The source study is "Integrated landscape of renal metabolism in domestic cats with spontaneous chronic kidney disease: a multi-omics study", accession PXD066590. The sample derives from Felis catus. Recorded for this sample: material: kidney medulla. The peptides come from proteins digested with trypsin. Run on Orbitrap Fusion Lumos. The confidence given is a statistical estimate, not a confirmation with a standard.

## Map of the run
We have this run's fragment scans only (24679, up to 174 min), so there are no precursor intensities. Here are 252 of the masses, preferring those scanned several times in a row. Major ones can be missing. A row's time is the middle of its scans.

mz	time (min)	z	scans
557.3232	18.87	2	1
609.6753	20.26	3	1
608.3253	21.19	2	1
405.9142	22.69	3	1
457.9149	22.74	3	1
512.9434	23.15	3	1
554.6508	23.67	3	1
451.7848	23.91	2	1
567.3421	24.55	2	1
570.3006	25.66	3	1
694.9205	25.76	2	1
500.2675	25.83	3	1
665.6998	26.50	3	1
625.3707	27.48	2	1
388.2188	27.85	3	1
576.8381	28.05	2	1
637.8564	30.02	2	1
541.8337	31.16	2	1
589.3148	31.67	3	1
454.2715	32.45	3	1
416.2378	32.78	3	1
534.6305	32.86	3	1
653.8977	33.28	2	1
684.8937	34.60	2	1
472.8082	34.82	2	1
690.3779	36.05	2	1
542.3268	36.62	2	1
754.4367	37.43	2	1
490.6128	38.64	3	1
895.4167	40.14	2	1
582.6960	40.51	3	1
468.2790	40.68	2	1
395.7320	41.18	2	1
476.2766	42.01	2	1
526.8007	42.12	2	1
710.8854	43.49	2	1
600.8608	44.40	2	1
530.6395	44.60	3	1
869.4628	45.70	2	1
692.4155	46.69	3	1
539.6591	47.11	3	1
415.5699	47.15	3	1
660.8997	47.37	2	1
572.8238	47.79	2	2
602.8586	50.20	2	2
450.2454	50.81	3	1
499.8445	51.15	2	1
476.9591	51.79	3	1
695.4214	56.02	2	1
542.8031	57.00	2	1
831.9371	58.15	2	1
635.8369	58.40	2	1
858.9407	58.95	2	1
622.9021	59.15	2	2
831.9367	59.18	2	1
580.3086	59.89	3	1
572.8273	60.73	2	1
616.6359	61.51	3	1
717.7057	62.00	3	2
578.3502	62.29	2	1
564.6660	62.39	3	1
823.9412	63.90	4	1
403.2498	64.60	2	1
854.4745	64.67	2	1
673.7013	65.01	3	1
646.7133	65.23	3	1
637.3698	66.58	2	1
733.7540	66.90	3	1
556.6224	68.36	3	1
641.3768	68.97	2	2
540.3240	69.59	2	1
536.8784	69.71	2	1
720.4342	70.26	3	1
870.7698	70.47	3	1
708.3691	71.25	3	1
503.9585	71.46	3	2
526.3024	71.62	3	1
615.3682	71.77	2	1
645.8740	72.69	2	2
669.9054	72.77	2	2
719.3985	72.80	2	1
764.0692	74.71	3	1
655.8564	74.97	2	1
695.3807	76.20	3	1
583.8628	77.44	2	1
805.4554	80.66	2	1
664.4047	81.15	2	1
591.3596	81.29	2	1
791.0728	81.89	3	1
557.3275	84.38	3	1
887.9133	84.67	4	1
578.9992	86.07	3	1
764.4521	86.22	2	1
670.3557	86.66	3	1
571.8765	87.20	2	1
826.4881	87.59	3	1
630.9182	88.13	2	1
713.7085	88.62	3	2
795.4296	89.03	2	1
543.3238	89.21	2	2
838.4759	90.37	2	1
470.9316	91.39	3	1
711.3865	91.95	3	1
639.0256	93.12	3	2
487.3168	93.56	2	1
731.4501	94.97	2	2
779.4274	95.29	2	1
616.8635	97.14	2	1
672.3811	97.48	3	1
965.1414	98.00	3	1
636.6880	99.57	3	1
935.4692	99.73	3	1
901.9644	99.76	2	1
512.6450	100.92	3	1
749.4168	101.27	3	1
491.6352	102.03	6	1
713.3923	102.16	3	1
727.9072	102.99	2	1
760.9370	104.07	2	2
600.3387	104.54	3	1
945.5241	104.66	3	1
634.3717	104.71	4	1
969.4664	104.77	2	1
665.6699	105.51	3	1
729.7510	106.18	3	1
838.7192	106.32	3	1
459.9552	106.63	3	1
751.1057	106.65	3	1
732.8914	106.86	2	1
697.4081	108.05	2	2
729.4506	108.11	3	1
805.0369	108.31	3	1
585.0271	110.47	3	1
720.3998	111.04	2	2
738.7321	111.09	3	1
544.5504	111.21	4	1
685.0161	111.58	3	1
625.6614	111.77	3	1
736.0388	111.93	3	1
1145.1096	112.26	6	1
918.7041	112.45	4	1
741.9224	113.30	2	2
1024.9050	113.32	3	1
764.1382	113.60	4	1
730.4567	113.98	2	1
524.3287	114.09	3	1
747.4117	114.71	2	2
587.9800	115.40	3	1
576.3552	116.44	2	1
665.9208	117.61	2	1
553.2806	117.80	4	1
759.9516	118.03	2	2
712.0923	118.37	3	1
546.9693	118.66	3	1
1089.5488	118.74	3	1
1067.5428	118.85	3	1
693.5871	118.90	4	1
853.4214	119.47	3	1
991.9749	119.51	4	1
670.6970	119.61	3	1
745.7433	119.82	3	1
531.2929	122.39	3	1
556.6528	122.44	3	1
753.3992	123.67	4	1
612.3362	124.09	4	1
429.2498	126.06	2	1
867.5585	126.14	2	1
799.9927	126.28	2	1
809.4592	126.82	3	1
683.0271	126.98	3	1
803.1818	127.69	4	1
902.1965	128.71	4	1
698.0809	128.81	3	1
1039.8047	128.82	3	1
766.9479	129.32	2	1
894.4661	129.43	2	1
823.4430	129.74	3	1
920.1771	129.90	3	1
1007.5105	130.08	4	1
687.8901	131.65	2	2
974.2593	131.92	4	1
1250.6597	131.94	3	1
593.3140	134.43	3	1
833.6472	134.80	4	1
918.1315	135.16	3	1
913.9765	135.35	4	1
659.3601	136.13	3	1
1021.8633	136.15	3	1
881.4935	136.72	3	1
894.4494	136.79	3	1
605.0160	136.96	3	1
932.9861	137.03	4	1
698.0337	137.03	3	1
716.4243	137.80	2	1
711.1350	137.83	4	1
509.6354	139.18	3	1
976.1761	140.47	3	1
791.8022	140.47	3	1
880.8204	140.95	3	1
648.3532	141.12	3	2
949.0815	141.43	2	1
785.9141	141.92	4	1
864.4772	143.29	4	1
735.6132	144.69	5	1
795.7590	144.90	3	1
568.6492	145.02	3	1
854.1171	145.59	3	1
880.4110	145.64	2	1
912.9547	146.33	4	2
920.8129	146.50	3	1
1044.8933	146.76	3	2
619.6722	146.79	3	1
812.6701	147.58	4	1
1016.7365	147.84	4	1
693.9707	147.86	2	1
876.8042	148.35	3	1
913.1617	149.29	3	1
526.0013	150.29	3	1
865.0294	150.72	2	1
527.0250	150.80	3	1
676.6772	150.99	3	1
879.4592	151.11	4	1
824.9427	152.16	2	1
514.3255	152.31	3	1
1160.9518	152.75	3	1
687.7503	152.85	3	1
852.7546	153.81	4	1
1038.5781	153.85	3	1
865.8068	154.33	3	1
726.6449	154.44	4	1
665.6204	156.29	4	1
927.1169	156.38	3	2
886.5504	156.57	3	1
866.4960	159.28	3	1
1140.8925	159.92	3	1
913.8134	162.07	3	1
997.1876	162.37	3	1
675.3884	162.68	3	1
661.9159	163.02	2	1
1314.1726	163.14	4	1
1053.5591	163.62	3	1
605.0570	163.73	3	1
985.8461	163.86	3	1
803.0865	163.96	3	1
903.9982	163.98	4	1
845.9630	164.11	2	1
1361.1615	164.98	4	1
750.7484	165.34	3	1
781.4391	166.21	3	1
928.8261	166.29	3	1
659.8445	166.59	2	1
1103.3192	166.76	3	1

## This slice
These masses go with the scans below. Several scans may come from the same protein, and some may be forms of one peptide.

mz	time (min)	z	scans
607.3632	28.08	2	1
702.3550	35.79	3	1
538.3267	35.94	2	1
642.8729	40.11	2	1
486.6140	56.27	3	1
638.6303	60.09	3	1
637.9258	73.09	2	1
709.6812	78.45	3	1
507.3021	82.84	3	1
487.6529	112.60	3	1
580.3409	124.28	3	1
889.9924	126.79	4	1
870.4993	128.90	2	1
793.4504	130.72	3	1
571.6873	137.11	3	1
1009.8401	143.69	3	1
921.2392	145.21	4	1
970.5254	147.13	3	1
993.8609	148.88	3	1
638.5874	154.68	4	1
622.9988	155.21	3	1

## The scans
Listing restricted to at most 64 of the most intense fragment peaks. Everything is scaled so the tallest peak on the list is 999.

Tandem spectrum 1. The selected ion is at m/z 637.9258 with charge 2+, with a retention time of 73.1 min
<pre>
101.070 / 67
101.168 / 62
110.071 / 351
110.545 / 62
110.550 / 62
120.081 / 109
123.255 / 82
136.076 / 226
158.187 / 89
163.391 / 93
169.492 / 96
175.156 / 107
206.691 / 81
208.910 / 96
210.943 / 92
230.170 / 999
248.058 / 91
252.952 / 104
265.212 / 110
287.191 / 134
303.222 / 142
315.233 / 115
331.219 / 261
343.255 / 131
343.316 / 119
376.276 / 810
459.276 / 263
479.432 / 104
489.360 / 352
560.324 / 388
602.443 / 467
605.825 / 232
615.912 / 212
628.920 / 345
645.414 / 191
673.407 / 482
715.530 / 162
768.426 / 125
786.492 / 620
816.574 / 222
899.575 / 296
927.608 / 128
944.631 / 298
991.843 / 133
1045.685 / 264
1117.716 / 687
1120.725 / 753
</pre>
Peak identities:
101.070  Imm-Q
230.170  tag ion
303.222  a1
331.219  b1
376.276  y1
459.276  b2
489.360  y2
560.324  b3
602.443  y3
628.920  precursor-18^2
645.414  a4
673.407  b4
715.530  y4
786.492  b5
816.574  y5
899.575  b6
927.608  y6-17
944.631  y6
Ranking: {"(tmt)-TQTILLK(tmt)": "near certain"}
Protein: C2 domain-containing protein (MYOF, A0ABI7XJ63)

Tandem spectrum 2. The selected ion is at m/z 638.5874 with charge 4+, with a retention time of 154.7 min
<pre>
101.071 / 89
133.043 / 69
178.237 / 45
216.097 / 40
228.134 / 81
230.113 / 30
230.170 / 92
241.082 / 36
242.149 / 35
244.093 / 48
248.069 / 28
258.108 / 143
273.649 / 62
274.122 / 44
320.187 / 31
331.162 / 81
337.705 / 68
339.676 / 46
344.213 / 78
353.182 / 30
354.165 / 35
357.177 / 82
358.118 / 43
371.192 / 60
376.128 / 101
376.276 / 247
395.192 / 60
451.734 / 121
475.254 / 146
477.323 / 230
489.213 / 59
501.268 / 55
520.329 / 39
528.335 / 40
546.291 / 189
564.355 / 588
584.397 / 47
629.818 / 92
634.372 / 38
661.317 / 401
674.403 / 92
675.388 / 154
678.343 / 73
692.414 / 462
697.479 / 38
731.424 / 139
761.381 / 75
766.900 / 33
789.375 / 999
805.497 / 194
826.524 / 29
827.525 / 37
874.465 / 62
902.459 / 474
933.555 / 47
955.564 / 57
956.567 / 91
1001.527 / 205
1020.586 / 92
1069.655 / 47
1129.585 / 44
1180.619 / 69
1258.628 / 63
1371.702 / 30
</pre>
Peak identities:
101.071  Imm-Q
133.043  Imm-C(cam)
216.097  int SQ
228.134  int VQ
230.113  int QE-28
230.170  tag ion
242.149  int QI
244.093  int DQ
248.069  int C(cam)S
258.108  int QE
274.122  int IC(cam)
337.705  y4-18^2
344.213  b1
353.182  int QEI-18
357.177  int DQI
358.118  int C(cam)SQ-18
371.192  int QEI
376.128  int C(cam)SQ
376.276  y1
475.254  b2
477.323  y2
489.213  int IC(cam)SQ
546.291  b3
564.355  y3
661.317  b4
674.403  y4-18
675.388  y4-17
692.414  y4
761.381  a5
766.900  y11-18^2
789.375  b5
805.497  y5
874.465  a6
902.459  b6
933.555  y6
1001.527  b7
1020.586  y7
1129.585  b8
1180.619  y8
1258.628  b9
1371.702  b10
Ranking: {"(tmt)-NMADQIVQEIC(cam)SQIQSTK(tmt)": "near certain"}
Protein: Transketolase (TKT, A0ABI7YVR3)

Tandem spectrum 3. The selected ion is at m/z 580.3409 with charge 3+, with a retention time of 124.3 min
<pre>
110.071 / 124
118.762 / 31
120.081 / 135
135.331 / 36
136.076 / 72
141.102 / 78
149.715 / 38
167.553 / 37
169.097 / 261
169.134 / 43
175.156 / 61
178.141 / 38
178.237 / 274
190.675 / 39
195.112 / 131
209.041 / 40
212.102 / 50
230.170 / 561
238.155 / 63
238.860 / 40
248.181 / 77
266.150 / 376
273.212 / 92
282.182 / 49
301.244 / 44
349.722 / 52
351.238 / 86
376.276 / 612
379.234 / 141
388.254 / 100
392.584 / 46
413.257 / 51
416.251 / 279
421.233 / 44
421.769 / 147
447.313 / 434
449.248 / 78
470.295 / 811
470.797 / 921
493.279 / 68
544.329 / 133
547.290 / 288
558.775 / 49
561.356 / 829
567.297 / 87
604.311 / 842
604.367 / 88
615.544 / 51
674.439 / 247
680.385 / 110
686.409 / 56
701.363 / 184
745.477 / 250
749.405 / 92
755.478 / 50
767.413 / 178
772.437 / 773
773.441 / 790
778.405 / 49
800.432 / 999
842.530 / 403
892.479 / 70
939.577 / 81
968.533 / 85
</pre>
Peak identities:
141.102  int PA-28
169.097  int PA
195.112  int PP
230.170  tag ion
266.150  int PPA
282.182  int PAI
376.276  y1
379.234  int PPAI
388.254  a1
413.257  y6-17^2
416.251  b1
421.769  y6^2
447.313  y2
470.295  y7^2
470.797  y7^2 M+1
493.279  int PPAIN
544.329  y3-17
547.290  b2
561.356  y3
604.311  b3
674.439  y4
701.363  b4
745.477  y5
772.437  a5
800.432  b5
842.530  y6
939.577  y7
Ranking: {"(tmt)-WMGPVPPAINAK(tmt)": "near certain"}
Protein: Glutathione S-transferase kappa (GSTK1, A0ABI7Y9Q5)

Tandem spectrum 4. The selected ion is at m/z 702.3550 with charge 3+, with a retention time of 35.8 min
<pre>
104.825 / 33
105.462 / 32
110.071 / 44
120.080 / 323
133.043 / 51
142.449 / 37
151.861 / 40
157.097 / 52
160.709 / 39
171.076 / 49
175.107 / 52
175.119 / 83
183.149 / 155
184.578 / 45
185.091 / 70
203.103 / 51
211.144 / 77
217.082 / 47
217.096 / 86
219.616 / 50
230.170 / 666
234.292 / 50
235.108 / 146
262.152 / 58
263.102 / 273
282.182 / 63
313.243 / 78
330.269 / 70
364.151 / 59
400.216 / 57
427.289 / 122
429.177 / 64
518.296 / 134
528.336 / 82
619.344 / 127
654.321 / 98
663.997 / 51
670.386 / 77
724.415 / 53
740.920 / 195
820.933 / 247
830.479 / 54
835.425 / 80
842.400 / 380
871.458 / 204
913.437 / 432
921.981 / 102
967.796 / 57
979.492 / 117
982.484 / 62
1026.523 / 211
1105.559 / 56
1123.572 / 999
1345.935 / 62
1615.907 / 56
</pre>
Peak identities:
120.080  Imm-F
133.043  Imm-C(cam)
175.107  int TT-28
175.119  y1
183.149  int PL-28
185.091  int TT-18
203.103  int TT
211.144  int PL
217.082  int DT
230.170  tag ion
235.108  a2
262.152  y2
263.102  b2
282.182  int PLA
364.151  b3
518.296  int C(cam)K(tmt)
619.344  int TC(cam)K(tmt)
654.321  y5
740.920  y11^2
820.933  y12^2
842.400  y7
871.458  y13^2
913.437  y8
921.981  y14^2
979.492  y15^2
982.484  b6
1026.523  y9
1105.559  y10-18
1123.572  y10
Ranking: {"FDTTC(cam)K(tmt)PLASTTQYSR": "near certain"}
Protein: C2 domain-containing protein (MYOF, A0ABI7XJ63)

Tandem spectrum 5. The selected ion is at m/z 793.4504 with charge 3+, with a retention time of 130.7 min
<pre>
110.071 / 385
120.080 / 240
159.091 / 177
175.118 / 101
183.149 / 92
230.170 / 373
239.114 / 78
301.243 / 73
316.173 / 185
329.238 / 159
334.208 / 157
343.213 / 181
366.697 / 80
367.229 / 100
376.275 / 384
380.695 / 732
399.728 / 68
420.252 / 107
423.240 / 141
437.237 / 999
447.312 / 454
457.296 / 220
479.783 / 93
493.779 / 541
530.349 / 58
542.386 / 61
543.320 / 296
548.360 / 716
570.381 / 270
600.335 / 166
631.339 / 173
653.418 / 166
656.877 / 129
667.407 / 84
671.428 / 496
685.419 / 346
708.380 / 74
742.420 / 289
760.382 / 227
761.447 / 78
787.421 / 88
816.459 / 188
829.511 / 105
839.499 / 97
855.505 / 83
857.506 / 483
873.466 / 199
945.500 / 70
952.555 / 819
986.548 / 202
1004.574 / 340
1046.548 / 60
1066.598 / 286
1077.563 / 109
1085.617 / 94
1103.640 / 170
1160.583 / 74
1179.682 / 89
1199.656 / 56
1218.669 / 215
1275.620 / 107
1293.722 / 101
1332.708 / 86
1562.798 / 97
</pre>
Peak identities:
110.071  Imm-H
175.118  y1
230.170  tag ion
316.173  b3^2
380.695  b4^2
437.237  b5^2
493.779  b6^2
543.320  y5
600.335  b8^2
631.339  b3
656.877  b9^2
742.420  y7
760.382  b4
855.505  y8
873.466  b5
952.555  y9
986.548  b6
1066.598  y10
1085.617  b7
1179.682  y11
1199.656  b8
1293.722  y12
Ranking: {"(tmt)-TYHELLVNLNPIAQPLASR": "near certain"}
Protein: H/ACA ribonucleoprotein complex subunit 2 (NHP2, A0ABI7ZJY7)

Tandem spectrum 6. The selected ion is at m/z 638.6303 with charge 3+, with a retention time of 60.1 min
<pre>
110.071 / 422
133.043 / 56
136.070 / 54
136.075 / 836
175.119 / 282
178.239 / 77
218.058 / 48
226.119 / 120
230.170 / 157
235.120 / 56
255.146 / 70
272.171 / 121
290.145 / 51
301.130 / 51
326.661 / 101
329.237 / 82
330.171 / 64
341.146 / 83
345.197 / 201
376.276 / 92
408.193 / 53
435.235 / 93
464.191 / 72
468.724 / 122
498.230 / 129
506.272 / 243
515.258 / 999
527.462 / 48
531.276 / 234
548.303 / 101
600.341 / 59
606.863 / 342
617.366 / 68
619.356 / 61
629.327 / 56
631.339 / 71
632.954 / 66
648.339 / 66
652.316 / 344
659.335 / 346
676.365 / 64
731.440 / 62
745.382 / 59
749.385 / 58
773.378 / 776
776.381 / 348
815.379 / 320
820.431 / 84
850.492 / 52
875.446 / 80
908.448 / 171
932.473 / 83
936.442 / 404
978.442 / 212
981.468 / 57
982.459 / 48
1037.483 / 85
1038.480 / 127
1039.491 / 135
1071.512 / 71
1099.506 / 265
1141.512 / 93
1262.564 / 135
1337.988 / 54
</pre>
Peak identities:
110.071  Imm-H
136.075  Imm-Y
175.119  y1
226.119  int PQ
230.170  tag ion
235.120  int HP
290.145  y2
301.130  int YH
326.661  y5^2
341.146  int PQD
345.197  b1
408.193  y6^2
464.191  int YYH
498.230  y4-17
515.258  y4
531.276  b2
631.339  a3
632.954  precursor-17^3
652.316  y5
659.335  b3
745.382  a4
773.378  b4
815.379  y6
908.448  a5
936.442  b5
978.442  y7
1071.512  a6
1099.506  b6
1141.512  y8
1262.564  b7
Ranking: {"(tmt)-DWQNYYYHPQDR": "near certain"}
Protein: Uncharacterized protein (HNRNPUL2, A0ABI7YLJ9)

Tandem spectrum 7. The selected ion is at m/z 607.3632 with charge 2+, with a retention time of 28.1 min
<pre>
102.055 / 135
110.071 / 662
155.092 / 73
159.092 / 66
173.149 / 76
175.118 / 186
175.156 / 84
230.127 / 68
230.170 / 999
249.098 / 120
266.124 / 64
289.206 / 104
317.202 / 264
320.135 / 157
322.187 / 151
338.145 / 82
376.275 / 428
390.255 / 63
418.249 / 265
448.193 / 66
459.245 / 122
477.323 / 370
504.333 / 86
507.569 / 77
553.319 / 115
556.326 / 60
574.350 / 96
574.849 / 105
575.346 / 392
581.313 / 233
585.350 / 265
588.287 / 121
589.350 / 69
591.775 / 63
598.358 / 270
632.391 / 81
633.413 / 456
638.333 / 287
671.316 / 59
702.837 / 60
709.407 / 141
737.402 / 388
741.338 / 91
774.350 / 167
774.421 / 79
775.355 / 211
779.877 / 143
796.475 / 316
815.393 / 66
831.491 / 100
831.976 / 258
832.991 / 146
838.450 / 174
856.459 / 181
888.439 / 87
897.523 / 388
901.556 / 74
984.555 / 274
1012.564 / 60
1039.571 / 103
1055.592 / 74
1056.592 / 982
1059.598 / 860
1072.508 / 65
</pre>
Peak identities:
230.170  tag ion
289.206  a1
317.202  b1
376.275  y1
390.255  a2
418.249  b2
477.323  y2
553.319  a3
581.313  b3
598.358  precursor-18^2
633.413  y4
638.333  b4
709.407  a5
737.402  b5
796.475  y5
838.450  b6
897.523  y6
Ranking: {"(tmt)-STYGVTK(tmt)": "near certain"}
Protein: Uncharacterized protein (HNRNPUL2, A0ABI7YLJ9)

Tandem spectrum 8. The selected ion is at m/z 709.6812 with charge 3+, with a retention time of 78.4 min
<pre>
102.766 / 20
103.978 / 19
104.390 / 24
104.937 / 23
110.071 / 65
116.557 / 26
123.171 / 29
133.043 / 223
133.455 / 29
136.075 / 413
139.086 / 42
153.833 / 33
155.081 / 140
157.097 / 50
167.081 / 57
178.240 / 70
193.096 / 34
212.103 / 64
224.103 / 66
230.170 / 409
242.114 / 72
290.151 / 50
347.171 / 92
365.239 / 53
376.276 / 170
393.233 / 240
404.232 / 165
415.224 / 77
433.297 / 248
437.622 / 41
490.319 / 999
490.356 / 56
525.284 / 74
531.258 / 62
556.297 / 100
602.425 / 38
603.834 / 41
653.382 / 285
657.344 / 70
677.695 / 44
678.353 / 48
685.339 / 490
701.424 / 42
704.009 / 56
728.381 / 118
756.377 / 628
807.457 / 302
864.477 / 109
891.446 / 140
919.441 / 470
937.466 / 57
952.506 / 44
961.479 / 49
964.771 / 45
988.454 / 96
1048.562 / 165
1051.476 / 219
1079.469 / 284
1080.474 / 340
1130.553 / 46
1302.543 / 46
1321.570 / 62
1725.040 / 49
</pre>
Peak identities:
133.043  Imm-C(cam)
136.075  Imm-Y
155.081  int GP
212.103  int GPG
224.103  int PSG-18
230.170  tag ion
242.114  int PSG
365.239  a1
376.276  y1
393.233  b1
404.232  y6^2
433.297  y2
490.319  y3
556.297  b2
653.382  y4
657.344  a3
685.339  b3
704.009  precursor-17^3
728.381  a4
756.377  b4
807.457  y6
864.477  y7
891.446  a5
919.441  b5
1048.562  y9
1051.476  a6
1079.469  b6
1080.474  b6 M+1
Ranking: {"(tmt)-YYEAYC(cam)PSGPGYGGK(tmt)": "near certain"}
Protein: LIM zinc-binding domain-containing protein (LPP, A0ABI8AAJ6)

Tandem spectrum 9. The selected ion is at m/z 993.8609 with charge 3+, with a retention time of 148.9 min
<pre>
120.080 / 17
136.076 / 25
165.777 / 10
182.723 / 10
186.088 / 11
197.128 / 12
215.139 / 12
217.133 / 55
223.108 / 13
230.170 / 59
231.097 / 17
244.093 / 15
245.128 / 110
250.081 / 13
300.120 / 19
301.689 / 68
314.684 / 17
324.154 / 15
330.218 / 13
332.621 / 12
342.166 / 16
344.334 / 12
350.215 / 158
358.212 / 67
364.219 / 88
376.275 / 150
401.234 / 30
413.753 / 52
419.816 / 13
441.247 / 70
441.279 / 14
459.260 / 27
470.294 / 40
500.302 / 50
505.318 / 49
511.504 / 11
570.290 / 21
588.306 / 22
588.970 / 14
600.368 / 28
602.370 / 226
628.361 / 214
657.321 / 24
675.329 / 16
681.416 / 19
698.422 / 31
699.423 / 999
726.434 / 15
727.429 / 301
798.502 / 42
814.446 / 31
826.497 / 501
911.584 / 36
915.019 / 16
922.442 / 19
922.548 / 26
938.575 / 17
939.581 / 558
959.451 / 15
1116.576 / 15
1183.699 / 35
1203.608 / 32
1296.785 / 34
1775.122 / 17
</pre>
Peak identities:
120.080  Imm-F
136.076  Imm-Y
197.128  int LT-18
215.139  int LT
217.133  int PF-28
230.170  tag ion
231.097  int TE
244.093  int QD
245.128  int PF
301.689  y3^2
324.154  int PPE
350.215  y4^2
358.212  int IPF
376.275  y1
401.234  b2
441.247  int NVQV
459.260  int PFLT
500.302  b3
505.318  y2
588.306  int PFLTE
600.368  a4
602.370  y3
628.361  b4
675.329  y10-17^2
681.416  y4-18
699.423  y4
727.429  b5
798.502  a6
814.446  y5
826.497  b6
911.584  a7
922.548  b7-17
939.581  b7
1116.576  y8
1183.699  b9
1203.608  y9
1296.785  b10
Ranking: {"(tmt)-GNVQVVIPFLTESYSSSQDPPEK(tmt)": "near certain"}
Protein: Ubiquitin-like modifier-activating enzyme 1 (UBA1, A0ABI7WAR7)

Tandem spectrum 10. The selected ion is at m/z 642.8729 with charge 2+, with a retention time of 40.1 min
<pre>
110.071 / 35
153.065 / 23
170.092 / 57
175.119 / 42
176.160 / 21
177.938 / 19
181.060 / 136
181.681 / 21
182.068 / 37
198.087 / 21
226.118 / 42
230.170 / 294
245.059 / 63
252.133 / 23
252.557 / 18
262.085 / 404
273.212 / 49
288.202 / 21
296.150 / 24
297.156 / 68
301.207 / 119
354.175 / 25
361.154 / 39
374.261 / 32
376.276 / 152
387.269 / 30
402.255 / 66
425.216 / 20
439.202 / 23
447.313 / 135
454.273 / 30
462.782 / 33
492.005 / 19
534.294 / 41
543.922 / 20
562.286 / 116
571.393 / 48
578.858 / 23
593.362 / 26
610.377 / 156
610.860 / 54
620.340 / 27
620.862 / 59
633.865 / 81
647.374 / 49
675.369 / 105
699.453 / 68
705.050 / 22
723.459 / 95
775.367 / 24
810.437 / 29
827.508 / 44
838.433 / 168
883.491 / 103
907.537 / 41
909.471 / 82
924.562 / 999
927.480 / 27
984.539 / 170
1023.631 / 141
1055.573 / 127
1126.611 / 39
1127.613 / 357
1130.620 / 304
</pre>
Peak identities:
230.170  tag ion
273.212  a1
301.207  b1
374.261  a2
376.276  y1
402.255  b2
447.313  y2
534.294  a3
562.286  b3
610.377  y3
633.865  precursor-18^2
647.374  a4
675.369  b4
723.459  y4
810.437  a5
838.433  b5
883.491  y5
909.471  b6
984.539  y6
Ranking: {"(tmt)-ATC(cam)LYAK(tmt)": "near certain"}
Protein: Lysosome-associated membrane glycoprotein 2 (LAMP2, A0ABI7VVB5)

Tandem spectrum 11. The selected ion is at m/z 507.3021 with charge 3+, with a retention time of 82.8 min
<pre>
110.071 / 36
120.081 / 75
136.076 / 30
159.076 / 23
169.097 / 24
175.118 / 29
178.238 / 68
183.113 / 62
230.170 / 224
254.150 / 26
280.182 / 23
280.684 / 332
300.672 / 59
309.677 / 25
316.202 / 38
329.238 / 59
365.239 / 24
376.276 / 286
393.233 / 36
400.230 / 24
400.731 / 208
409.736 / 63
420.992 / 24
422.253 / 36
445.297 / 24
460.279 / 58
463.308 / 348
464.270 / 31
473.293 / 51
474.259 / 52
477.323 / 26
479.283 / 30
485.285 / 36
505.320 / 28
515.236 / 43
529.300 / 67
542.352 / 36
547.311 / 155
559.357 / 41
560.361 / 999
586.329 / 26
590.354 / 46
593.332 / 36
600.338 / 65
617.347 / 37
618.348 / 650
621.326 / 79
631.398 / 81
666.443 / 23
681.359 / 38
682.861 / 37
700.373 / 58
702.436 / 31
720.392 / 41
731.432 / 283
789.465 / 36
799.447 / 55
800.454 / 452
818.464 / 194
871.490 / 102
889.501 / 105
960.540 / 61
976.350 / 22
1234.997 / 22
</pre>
Peak identities:
159.076  int SA
169.097  int AP
230.170  tag ion
280.684  y3^2
316.202  y4^2
329.238  b1
376.276  y1
445.297  y2-18
460.279  b2
463.308  y2
529.300  b3-18
542.352  y3-18
547.311  b3
560.361  y3
590.354  a4
600.338  b4-18
618.348  b4
631.398  y4
702.436  y5
731.432  b5
789.465  y6
800.454  b6-18
818.464  b6
871.490  b7-18
889.501  b7
960.540  b8
Ranking: {"(tmt)-VMSALSAAPSK(tmt)": "near certain"}
Protein: MICOS complex subunit MIC13 (A0ABI7ZTI4)

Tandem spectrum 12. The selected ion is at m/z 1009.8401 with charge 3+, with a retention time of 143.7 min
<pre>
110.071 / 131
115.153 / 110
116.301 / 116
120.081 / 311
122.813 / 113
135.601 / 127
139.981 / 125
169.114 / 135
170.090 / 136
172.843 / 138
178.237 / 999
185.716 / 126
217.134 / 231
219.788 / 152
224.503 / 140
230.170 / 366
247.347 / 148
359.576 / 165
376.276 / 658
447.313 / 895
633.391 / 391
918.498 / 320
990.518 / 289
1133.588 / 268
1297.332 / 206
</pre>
Peak identities: no assignments
Ranking: no peptide assigned

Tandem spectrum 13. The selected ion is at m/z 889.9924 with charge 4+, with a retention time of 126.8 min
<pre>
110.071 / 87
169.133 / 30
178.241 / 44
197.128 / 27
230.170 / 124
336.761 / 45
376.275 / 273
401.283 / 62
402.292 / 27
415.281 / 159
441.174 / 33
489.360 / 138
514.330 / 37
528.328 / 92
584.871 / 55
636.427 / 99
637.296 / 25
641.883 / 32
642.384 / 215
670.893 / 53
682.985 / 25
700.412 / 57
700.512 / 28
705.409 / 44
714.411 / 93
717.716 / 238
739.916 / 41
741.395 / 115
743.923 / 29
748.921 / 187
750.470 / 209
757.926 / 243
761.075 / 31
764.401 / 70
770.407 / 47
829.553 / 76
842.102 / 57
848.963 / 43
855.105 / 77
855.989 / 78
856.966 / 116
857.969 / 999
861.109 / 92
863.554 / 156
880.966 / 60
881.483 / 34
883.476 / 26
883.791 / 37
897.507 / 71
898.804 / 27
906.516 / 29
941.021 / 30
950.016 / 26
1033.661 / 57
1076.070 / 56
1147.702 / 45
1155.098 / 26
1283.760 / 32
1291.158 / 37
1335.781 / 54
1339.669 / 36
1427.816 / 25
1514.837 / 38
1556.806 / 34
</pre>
Peak identities:
110.071  Imm-H
169.133  int PV-28
197.128  int PV
230.170  tag ion
376.275  y1
415.281  b3^2
441.174  int TSHD
489.360  y2
528.328  b5^2
584.871  b6^2
636.427  y3
637.296  int PVTSHD
642.384  b7^2
670.893  b8^2
700.512  b2
705.409  b9-18^2
714.411  b9^2
717.716  b16^3
741.395  b17^3
748.921  b10-18^2
750.470  y4
757.926  b10^2
770.407  b18^3
829.553  b3
842.102  b20^3
855.989  b12^2
861.109  b21^3
863.554  y5
897.507  b13-18^2
898.804  b22^3
906.516  b13^2
941.021  b14-18^2
1033.661  y7
1076.070  b16^2
1147.702  y8
1155.098  b18^2
1283.760  b7
1291.158  b21^2
1335.781  y10
1427.816  b9
1514.837  b10
Ranking: {"(tmt)-K(tmt)IEPELDGSSPVTSHDASTNGLINFIK(tmt)": "near certain"}
Protein: Glucose-6-phosphate isomerase (GPI, A0ABI7XMM7)

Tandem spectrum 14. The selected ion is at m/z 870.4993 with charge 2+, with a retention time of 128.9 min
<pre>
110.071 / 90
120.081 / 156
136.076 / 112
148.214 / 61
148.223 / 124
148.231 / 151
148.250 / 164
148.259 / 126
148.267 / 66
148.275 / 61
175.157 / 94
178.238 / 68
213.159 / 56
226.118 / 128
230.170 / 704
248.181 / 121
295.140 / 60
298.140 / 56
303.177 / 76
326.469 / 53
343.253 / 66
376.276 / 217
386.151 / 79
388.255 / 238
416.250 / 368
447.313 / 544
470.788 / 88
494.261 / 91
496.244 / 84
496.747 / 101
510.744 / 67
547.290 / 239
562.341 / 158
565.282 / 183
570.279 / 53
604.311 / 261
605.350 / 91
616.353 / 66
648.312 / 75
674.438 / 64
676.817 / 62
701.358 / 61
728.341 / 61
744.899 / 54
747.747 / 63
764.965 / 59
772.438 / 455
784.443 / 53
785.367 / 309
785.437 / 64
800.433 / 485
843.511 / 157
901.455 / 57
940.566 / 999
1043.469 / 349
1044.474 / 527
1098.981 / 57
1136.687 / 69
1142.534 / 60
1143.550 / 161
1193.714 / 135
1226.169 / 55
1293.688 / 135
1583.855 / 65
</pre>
Relative to scan 3, the neutral mass is about 0.98 Da heavier. The peaks in common include scan 3's b1, b2, b3, b4, b5, y1 and y2. Shifted by that mass, divided by the ion's charge: scan 3's y3 to 562.341, y6 to 843.511, y7 to 940.566, y7^2 to 470.788.
Peak identities:
230.170  tag ion
376.276  y1
388.255  a1
416.250  b1
447.313  y2
470.788  y7^2
494.261  int PPAIN(deam)
547.290  b2
562.341  y3
604.311  b3
701.358  b4
772.438  a5
800.433  b5
843.511  y6
940.566  y7
1136.687  y9
1193.714  y10
1293.688  b10
Ranking: {"(tmt)-WMGPVPPAIN(deam)AK(tmt)": "near certain"}
Protein: Glutathione S-transferase kappa (GSTK1, A0ABI7Y9Q5)

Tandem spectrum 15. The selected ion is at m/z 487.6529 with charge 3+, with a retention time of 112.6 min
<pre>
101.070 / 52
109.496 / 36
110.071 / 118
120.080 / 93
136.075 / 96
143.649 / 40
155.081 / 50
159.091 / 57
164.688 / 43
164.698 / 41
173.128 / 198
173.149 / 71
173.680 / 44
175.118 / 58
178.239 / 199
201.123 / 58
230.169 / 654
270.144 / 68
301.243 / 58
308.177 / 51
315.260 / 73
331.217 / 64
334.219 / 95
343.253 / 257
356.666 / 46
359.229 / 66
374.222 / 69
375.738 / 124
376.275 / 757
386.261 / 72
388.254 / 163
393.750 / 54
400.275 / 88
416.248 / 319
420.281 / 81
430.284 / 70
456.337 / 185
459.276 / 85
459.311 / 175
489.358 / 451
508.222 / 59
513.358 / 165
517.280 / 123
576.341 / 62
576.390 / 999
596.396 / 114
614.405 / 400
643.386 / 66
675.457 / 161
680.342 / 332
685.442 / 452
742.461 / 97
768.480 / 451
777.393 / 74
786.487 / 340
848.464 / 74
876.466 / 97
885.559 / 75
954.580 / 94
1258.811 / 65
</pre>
Peak identities:
173.128  int TV-28
201.123  int TV
230.169  tag ion
315.260  a1
343.253  b1
376.275  y1
456.337  b2
489.358  y2
513.358  b3
576.390  y3
596.396  b4-18
614.405  b4
675.457  y4
685.442  b5
768.480  b6-18
786.487  b6
885.559  b7
954.580  b8-18
Ranking: {"(tmt)-LIGTATVSLK(tmt)": "near certain"}
Protein: C2 domain-containing protein (MYOF, A0ABI7XJ63)

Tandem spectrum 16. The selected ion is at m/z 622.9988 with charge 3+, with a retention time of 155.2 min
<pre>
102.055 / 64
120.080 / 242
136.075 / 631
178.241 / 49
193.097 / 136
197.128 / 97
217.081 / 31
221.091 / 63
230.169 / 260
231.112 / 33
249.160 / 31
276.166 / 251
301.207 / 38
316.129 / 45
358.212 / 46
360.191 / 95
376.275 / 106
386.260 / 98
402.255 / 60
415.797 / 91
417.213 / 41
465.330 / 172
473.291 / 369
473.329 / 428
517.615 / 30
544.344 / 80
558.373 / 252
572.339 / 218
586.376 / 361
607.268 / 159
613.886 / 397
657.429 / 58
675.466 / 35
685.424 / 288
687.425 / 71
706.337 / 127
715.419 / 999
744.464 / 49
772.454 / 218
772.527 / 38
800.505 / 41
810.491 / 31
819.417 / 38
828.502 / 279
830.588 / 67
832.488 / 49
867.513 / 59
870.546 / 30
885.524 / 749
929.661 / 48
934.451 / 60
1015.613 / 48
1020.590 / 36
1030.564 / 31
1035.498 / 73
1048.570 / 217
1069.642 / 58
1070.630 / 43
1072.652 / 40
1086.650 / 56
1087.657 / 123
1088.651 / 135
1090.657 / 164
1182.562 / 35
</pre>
Peak identities:
102.055  Imm-E
120.080  Imm-F
230.169  tag ion
276.166  y2
386.260  b2
544.344  a3
572.339  b3
607.268  y5
657.429  a4
685.424  b4
706.337  y6
819.417  y7
832.488  b5
934.451  y8
1030.564  b7-18
1035.498  y9
1048.570  b7
1182.562  y10
Ranking: {"(tmt)-VGWIFTDLVSEDTR": "near certain"}
Protein: NPL4 homolog, ubiquitin recognition factor (NPLOC4, A0ABI7ZIV0)

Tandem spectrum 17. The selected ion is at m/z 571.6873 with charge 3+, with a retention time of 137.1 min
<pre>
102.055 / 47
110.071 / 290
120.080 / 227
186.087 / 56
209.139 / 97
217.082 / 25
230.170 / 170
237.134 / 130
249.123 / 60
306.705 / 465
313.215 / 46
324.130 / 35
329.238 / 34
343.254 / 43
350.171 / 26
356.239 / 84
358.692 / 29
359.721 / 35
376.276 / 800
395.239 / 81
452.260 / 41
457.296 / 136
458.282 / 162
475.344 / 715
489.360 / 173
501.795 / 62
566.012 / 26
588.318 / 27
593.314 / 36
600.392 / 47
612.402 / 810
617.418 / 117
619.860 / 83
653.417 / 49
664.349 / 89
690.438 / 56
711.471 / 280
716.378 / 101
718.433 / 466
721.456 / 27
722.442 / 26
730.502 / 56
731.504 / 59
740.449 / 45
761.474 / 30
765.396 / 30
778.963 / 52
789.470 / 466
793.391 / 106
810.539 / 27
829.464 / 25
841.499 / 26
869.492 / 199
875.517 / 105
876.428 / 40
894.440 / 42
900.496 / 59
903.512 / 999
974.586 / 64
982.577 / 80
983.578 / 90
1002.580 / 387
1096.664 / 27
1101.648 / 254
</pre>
Peak identities:
110.071  Imm-H
120.080  Imm-F
186.087  int AN
209.139  int VH-28
230.170  tag ion
237.134  int VH
306.705  y3^2
343.254  b1
356.239  y4^2
376.276  y1
458.282  b2
475.344  y2
566.012  precursor-17^3
612.402  y3
619.860  b9^2
690.438  a4
711.471  y4
718.433  b4
761.474  a5
789.470  b5
810.539  y5
875.517  a6
903.512  b6
974.586  a7
1002.580  b7
1101.648  b8
Ranking: {"(tmt)-LDLFANVVHVK(tmt)": "near certain"}
Protein: Isocitrate dehydrogenase [NAD] subunit, mitochondrial (IDH3B, A0ABI7Z059)
Probably co-isolated: (tmt)-VQPVSEILQLK(tmt) (3+, m/z 571.36): b2 457.296, y2 489.360, y3 617.418, b4 653.417, y4 730.502, b5 740.449, b6 869.492, b7 982.577

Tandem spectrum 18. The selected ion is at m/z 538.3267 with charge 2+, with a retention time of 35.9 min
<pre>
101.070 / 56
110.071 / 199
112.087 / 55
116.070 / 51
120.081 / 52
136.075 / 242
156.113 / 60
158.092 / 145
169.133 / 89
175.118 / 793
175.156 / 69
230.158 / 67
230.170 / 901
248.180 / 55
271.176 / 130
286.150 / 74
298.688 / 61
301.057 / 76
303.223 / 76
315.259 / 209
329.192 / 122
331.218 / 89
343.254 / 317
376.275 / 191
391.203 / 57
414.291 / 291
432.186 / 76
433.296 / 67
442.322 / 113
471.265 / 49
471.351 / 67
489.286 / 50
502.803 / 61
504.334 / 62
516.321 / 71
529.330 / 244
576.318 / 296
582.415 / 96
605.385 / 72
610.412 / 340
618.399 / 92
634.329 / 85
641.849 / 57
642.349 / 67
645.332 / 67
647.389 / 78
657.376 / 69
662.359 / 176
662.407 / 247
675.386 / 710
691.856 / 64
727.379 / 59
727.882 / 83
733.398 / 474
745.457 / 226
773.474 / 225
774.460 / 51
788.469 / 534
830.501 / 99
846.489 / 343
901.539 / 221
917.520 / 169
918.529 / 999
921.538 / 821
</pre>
Peak identities:
112.087  Imm-R-17
136.075  Imm-Y
158.092  y1-17
175.118  y1
230.170  tag ion
315.259  a1
343.254  b1
442.322  b2
471.265  y5
605.385  b3
634.329  y6
662.407  b4
733.398  y7
830.501  b6
901.539  b7
Ranking: {"(tmt)-IVYGPAAR": "likely", "(tmt)-LAPVYQR": "long shot"}
More than one peptide fits the precursor and some of the fragments.
Protein: SMB domain-containing protein (ENPP1, A0ABI7XJ54), if the peptide is right

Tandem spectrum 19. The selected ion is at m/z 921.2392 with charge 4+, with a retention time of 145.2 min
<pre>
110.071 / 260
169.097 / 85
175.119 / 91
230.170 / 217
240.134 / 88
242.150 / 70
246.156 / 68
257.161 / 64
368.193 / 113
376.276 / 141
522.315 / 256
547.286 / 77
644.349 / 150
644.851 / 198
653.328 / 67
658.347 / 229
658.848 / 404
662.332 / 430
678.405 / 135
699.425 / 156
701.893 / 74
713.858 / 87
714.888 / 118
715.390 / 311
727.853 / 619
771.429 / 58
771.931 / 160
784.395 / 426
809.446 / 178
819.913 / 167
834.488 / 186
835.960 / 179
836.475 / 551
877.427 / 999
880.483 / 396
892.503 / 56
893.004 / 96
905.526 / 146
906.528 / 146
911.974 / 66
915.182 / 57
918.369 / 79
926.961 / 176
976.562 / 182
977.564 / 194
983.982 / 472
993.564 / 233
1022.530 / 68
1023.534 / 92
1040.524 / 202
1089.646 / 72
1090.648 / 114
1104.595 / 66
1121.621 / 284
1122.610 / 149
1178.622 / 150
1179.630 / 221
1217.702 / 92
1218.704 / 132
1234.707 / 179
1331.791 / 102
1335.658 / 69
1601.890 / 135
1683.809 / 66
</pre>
Peak identities:
110.071  Imm-H
169.097  int PA
175.119  y1
230.170  tag ion
240.134  int PAA
242.150  int QL
368.193  int PAAQ
522.315  y4
547.286  b7^2
653.328  b9-18^2
662.332  b9^2
678.405  y6
699.425  b4
727.853  b10^2
784.395  b11^2
809.446  y7
819.913  b12^2
836.475  b5
877.427  b13^2
880.483  y8
926.961  b14^2
983.982  b15^2
993.564  y9
1040.524  b16^2
1104.595  y10-17
1121.621  y10
1234.707  y11
1601.890  y15
Ranking: {"(tmt)-LQVEHPC(cam)TEMIADVNLPAAQLQIAMGVPLHR via the M+1 peak": "near certain"}
Protein: acetyl-CoA carboxylase (ACACB, A0ABI8AE72)

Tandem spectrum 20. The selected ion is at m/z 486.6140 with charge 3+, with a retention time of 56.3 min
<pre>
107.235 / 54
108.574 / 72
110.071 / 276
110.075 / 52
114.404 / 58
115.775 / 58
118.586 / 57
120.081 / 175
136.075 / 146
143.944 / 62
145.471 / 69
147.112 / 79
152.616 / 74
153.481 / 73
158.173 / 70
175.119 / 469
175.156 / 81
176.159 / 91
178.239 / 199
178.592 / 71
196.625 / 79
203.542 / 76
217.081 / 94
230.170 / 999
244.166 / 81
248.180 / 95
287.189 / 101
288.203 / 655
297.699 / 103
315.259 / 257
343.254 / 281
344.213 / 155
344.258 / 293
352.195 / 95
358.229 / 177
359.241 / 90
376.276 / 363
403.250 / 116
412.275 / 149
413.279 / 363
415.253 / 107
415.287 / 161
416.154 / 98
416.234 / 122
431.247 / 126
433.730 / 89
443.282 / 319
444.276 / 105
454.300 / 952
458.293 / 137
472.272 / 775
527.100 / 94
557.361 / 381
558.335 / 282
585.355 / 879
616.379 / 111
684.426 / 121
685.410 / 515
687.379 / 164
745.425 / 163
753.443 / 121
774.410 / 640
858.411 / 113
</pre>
Peak identities:
175.119  y1
230.170  tag ion
287.189  b1
358.229  b2
359.241  y3
415.253  b3
444.276  a4
472.272  b4
557.361  a5
558.335  y5
585.355  b5
684.426  b6
687.379  y6
753.443  b7-18
774.410  y7
Ranking: {"(tmt)-GAGGLVSEAQLAR": "near certain"}
Protein: C2 domain-containing protein (MYOF, A0ABI7XJ63)

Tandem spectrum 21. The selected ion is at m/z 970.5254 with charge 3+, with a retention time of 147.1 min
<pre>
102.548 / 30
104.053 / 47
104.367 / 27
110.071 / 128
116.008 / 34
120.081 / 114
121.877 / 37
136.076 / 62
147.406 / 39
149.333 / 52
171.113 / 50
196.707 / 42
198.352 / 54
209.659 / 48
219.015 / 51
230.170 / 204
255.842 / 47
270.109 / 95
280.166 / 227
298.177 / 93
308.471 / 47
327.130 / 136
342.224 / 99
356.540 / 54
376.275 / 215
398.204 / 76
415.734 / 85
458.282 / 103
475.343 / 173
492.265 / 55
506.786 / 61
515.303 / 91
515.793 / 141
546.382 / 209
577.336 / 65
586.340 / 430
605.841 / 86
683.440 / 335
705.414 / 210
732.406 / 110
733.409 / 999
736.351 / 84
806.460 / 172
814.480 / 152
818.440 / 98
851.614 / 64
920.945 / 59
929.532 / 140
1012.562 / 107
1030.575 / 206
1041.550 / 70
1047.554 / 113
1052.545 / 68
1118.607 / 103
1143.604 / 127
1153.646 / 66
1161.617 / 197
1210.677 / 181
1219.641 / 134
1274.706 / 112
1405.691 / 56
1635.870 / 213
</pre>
Peak identities:
104.053  Imm-M
110.071  Imm-H
120.081  Imm-F
171.113  int AV
230.170  tag ion
270.109  int PGD
280.166  int PVT-18
298.177  int PVT
327.130  int PGDG
342.224  y4^2
376.275  y1
458.282  b2
475.343  y2
515.303  b3
546.382  y3
577.336  y8^2
586.340  b4
605.841  y9^2
683.440  y4
733.409  b5
814.480  y5
818.440  y14^2
929.532  b7
1012.562  b8-18
1030.575  b8
1143.604  b9-18
1161.617  b9
1210.677  y9
1274.706  b10
1635.870  y14
Ranking: {"(tmt)-VEGAFPVTMLPGDGVGPELMHAVK(tmt)": "near certain"}
Protein: Isocitrate dehydrogenase [NAD] subunit, mitochondrial (IDH3B, A0ABI7Z059)
Probably co-isolated: (tmt)-FTQVTPTSLTAQWTAPNVQLTGYR (3+, m/z 970.52): b4 705.414, b5 806.460, y9 1047.554, y11 1219.641

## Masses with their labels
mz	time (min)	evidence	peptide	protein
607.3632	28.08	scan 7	(tmt)-STYGVTK(tmt)	HNRNPUL2
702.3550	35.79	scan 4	FDTTC(cam)K(tmt)PLASTTQYSR	MYOF
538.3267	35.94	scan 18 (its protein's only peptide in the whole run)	(tmt)-IVYGPAAR (uncertain)	ENPP1, if the peptide is right (rests on one peptide)
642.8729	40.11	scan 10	(tmt)-ATC(cam)LYAK(tmt)	LAMP2
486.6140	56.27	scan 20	(tmt)-GAGGLVSEAQLAR	MYOF
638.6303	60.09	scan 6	(tmt)-DWQNYYYHPQDR	HNRNPUL2
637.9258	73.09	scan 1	(tmt)-TQTILLK(tmt)	MYOF
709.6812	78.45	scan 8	(tmt)-YYEAYC(cam)PSGPGYGGK(tmt)	LPP
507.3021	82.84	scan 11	(tmt)-VMSALSAAPSK(tmt)	MICOS complex subunit MIC13 (A0ABI7ZTI4)
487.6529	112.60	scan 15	(tmt)-LIGTATVSLK(tmt)	MYOF
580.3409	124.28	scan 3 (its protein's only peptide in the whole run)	(tmt)-WMGPVPPAINAK(tmt)	GSTK1 (rests on one peptide)
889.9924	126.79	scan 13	(tmt)-K(tmt)IEPELDGSSPVTSHDASTNGLINFIK(tmt)	GPI
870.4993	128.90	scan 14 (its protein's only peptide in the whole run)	(tmt)-WMGPVPPAIN(deam)AK(tmt)	GSTK1 (rests on one peptide)
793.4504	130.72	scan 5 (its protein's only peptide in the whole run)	(tmt)-TYHELLVNLNPIAQPLASR	NHP2 (rests on one peptide)
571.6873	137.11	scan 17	(tmt)-LDLFANVVHVK(tmt)	IDH3B
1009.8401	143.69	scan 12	no label	-
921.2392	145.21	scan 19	(tmt)-LQVEHPC(cam)TEMIADVNLPAAQLQIAMGVPLHR via the M+1 peak	ACACB
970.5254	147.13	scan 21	(tmt)-VEGAFPVTMLPGDGVGPELMHAVK(tmt)	IDH3B
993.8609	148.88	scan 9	(tmt)-GNVQVVIPFLTESYSSSQDPPEK(tmt)	UBA1
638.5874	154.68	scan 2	(tmt)-NMADQIVQEIC(cam)SQIQSTK(tmt)	TKT
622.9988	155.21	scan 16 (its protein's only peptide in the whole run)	(tmt)-VGWIFTDLVSEDTR	NPLOC4 (rests on one peptide)

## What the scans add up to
- Scans 1, 4, 15 and 20: 4 peptides of C2 domain-containing protein (MYOF, A0ABI7XJ63). These scans cover residues 80-89, 168-180, 606-621 and 813-819 of its 2080 residues.
- Scans 6 and 7: 2 peptides of Uncharacterized protein (HNRNPUL2, A0ABI7YLJ9). These scans cover residues 284-290 and 722-733 of its 747 residues.
- Scans 17 and 21: 2 peptides of Isocitrate dehydrogenase [NAD] subunit, mitochondrial (IDH3B, A0ABI7Z059). These scans cover residues 45-68 and 136-146 of its 385 residues.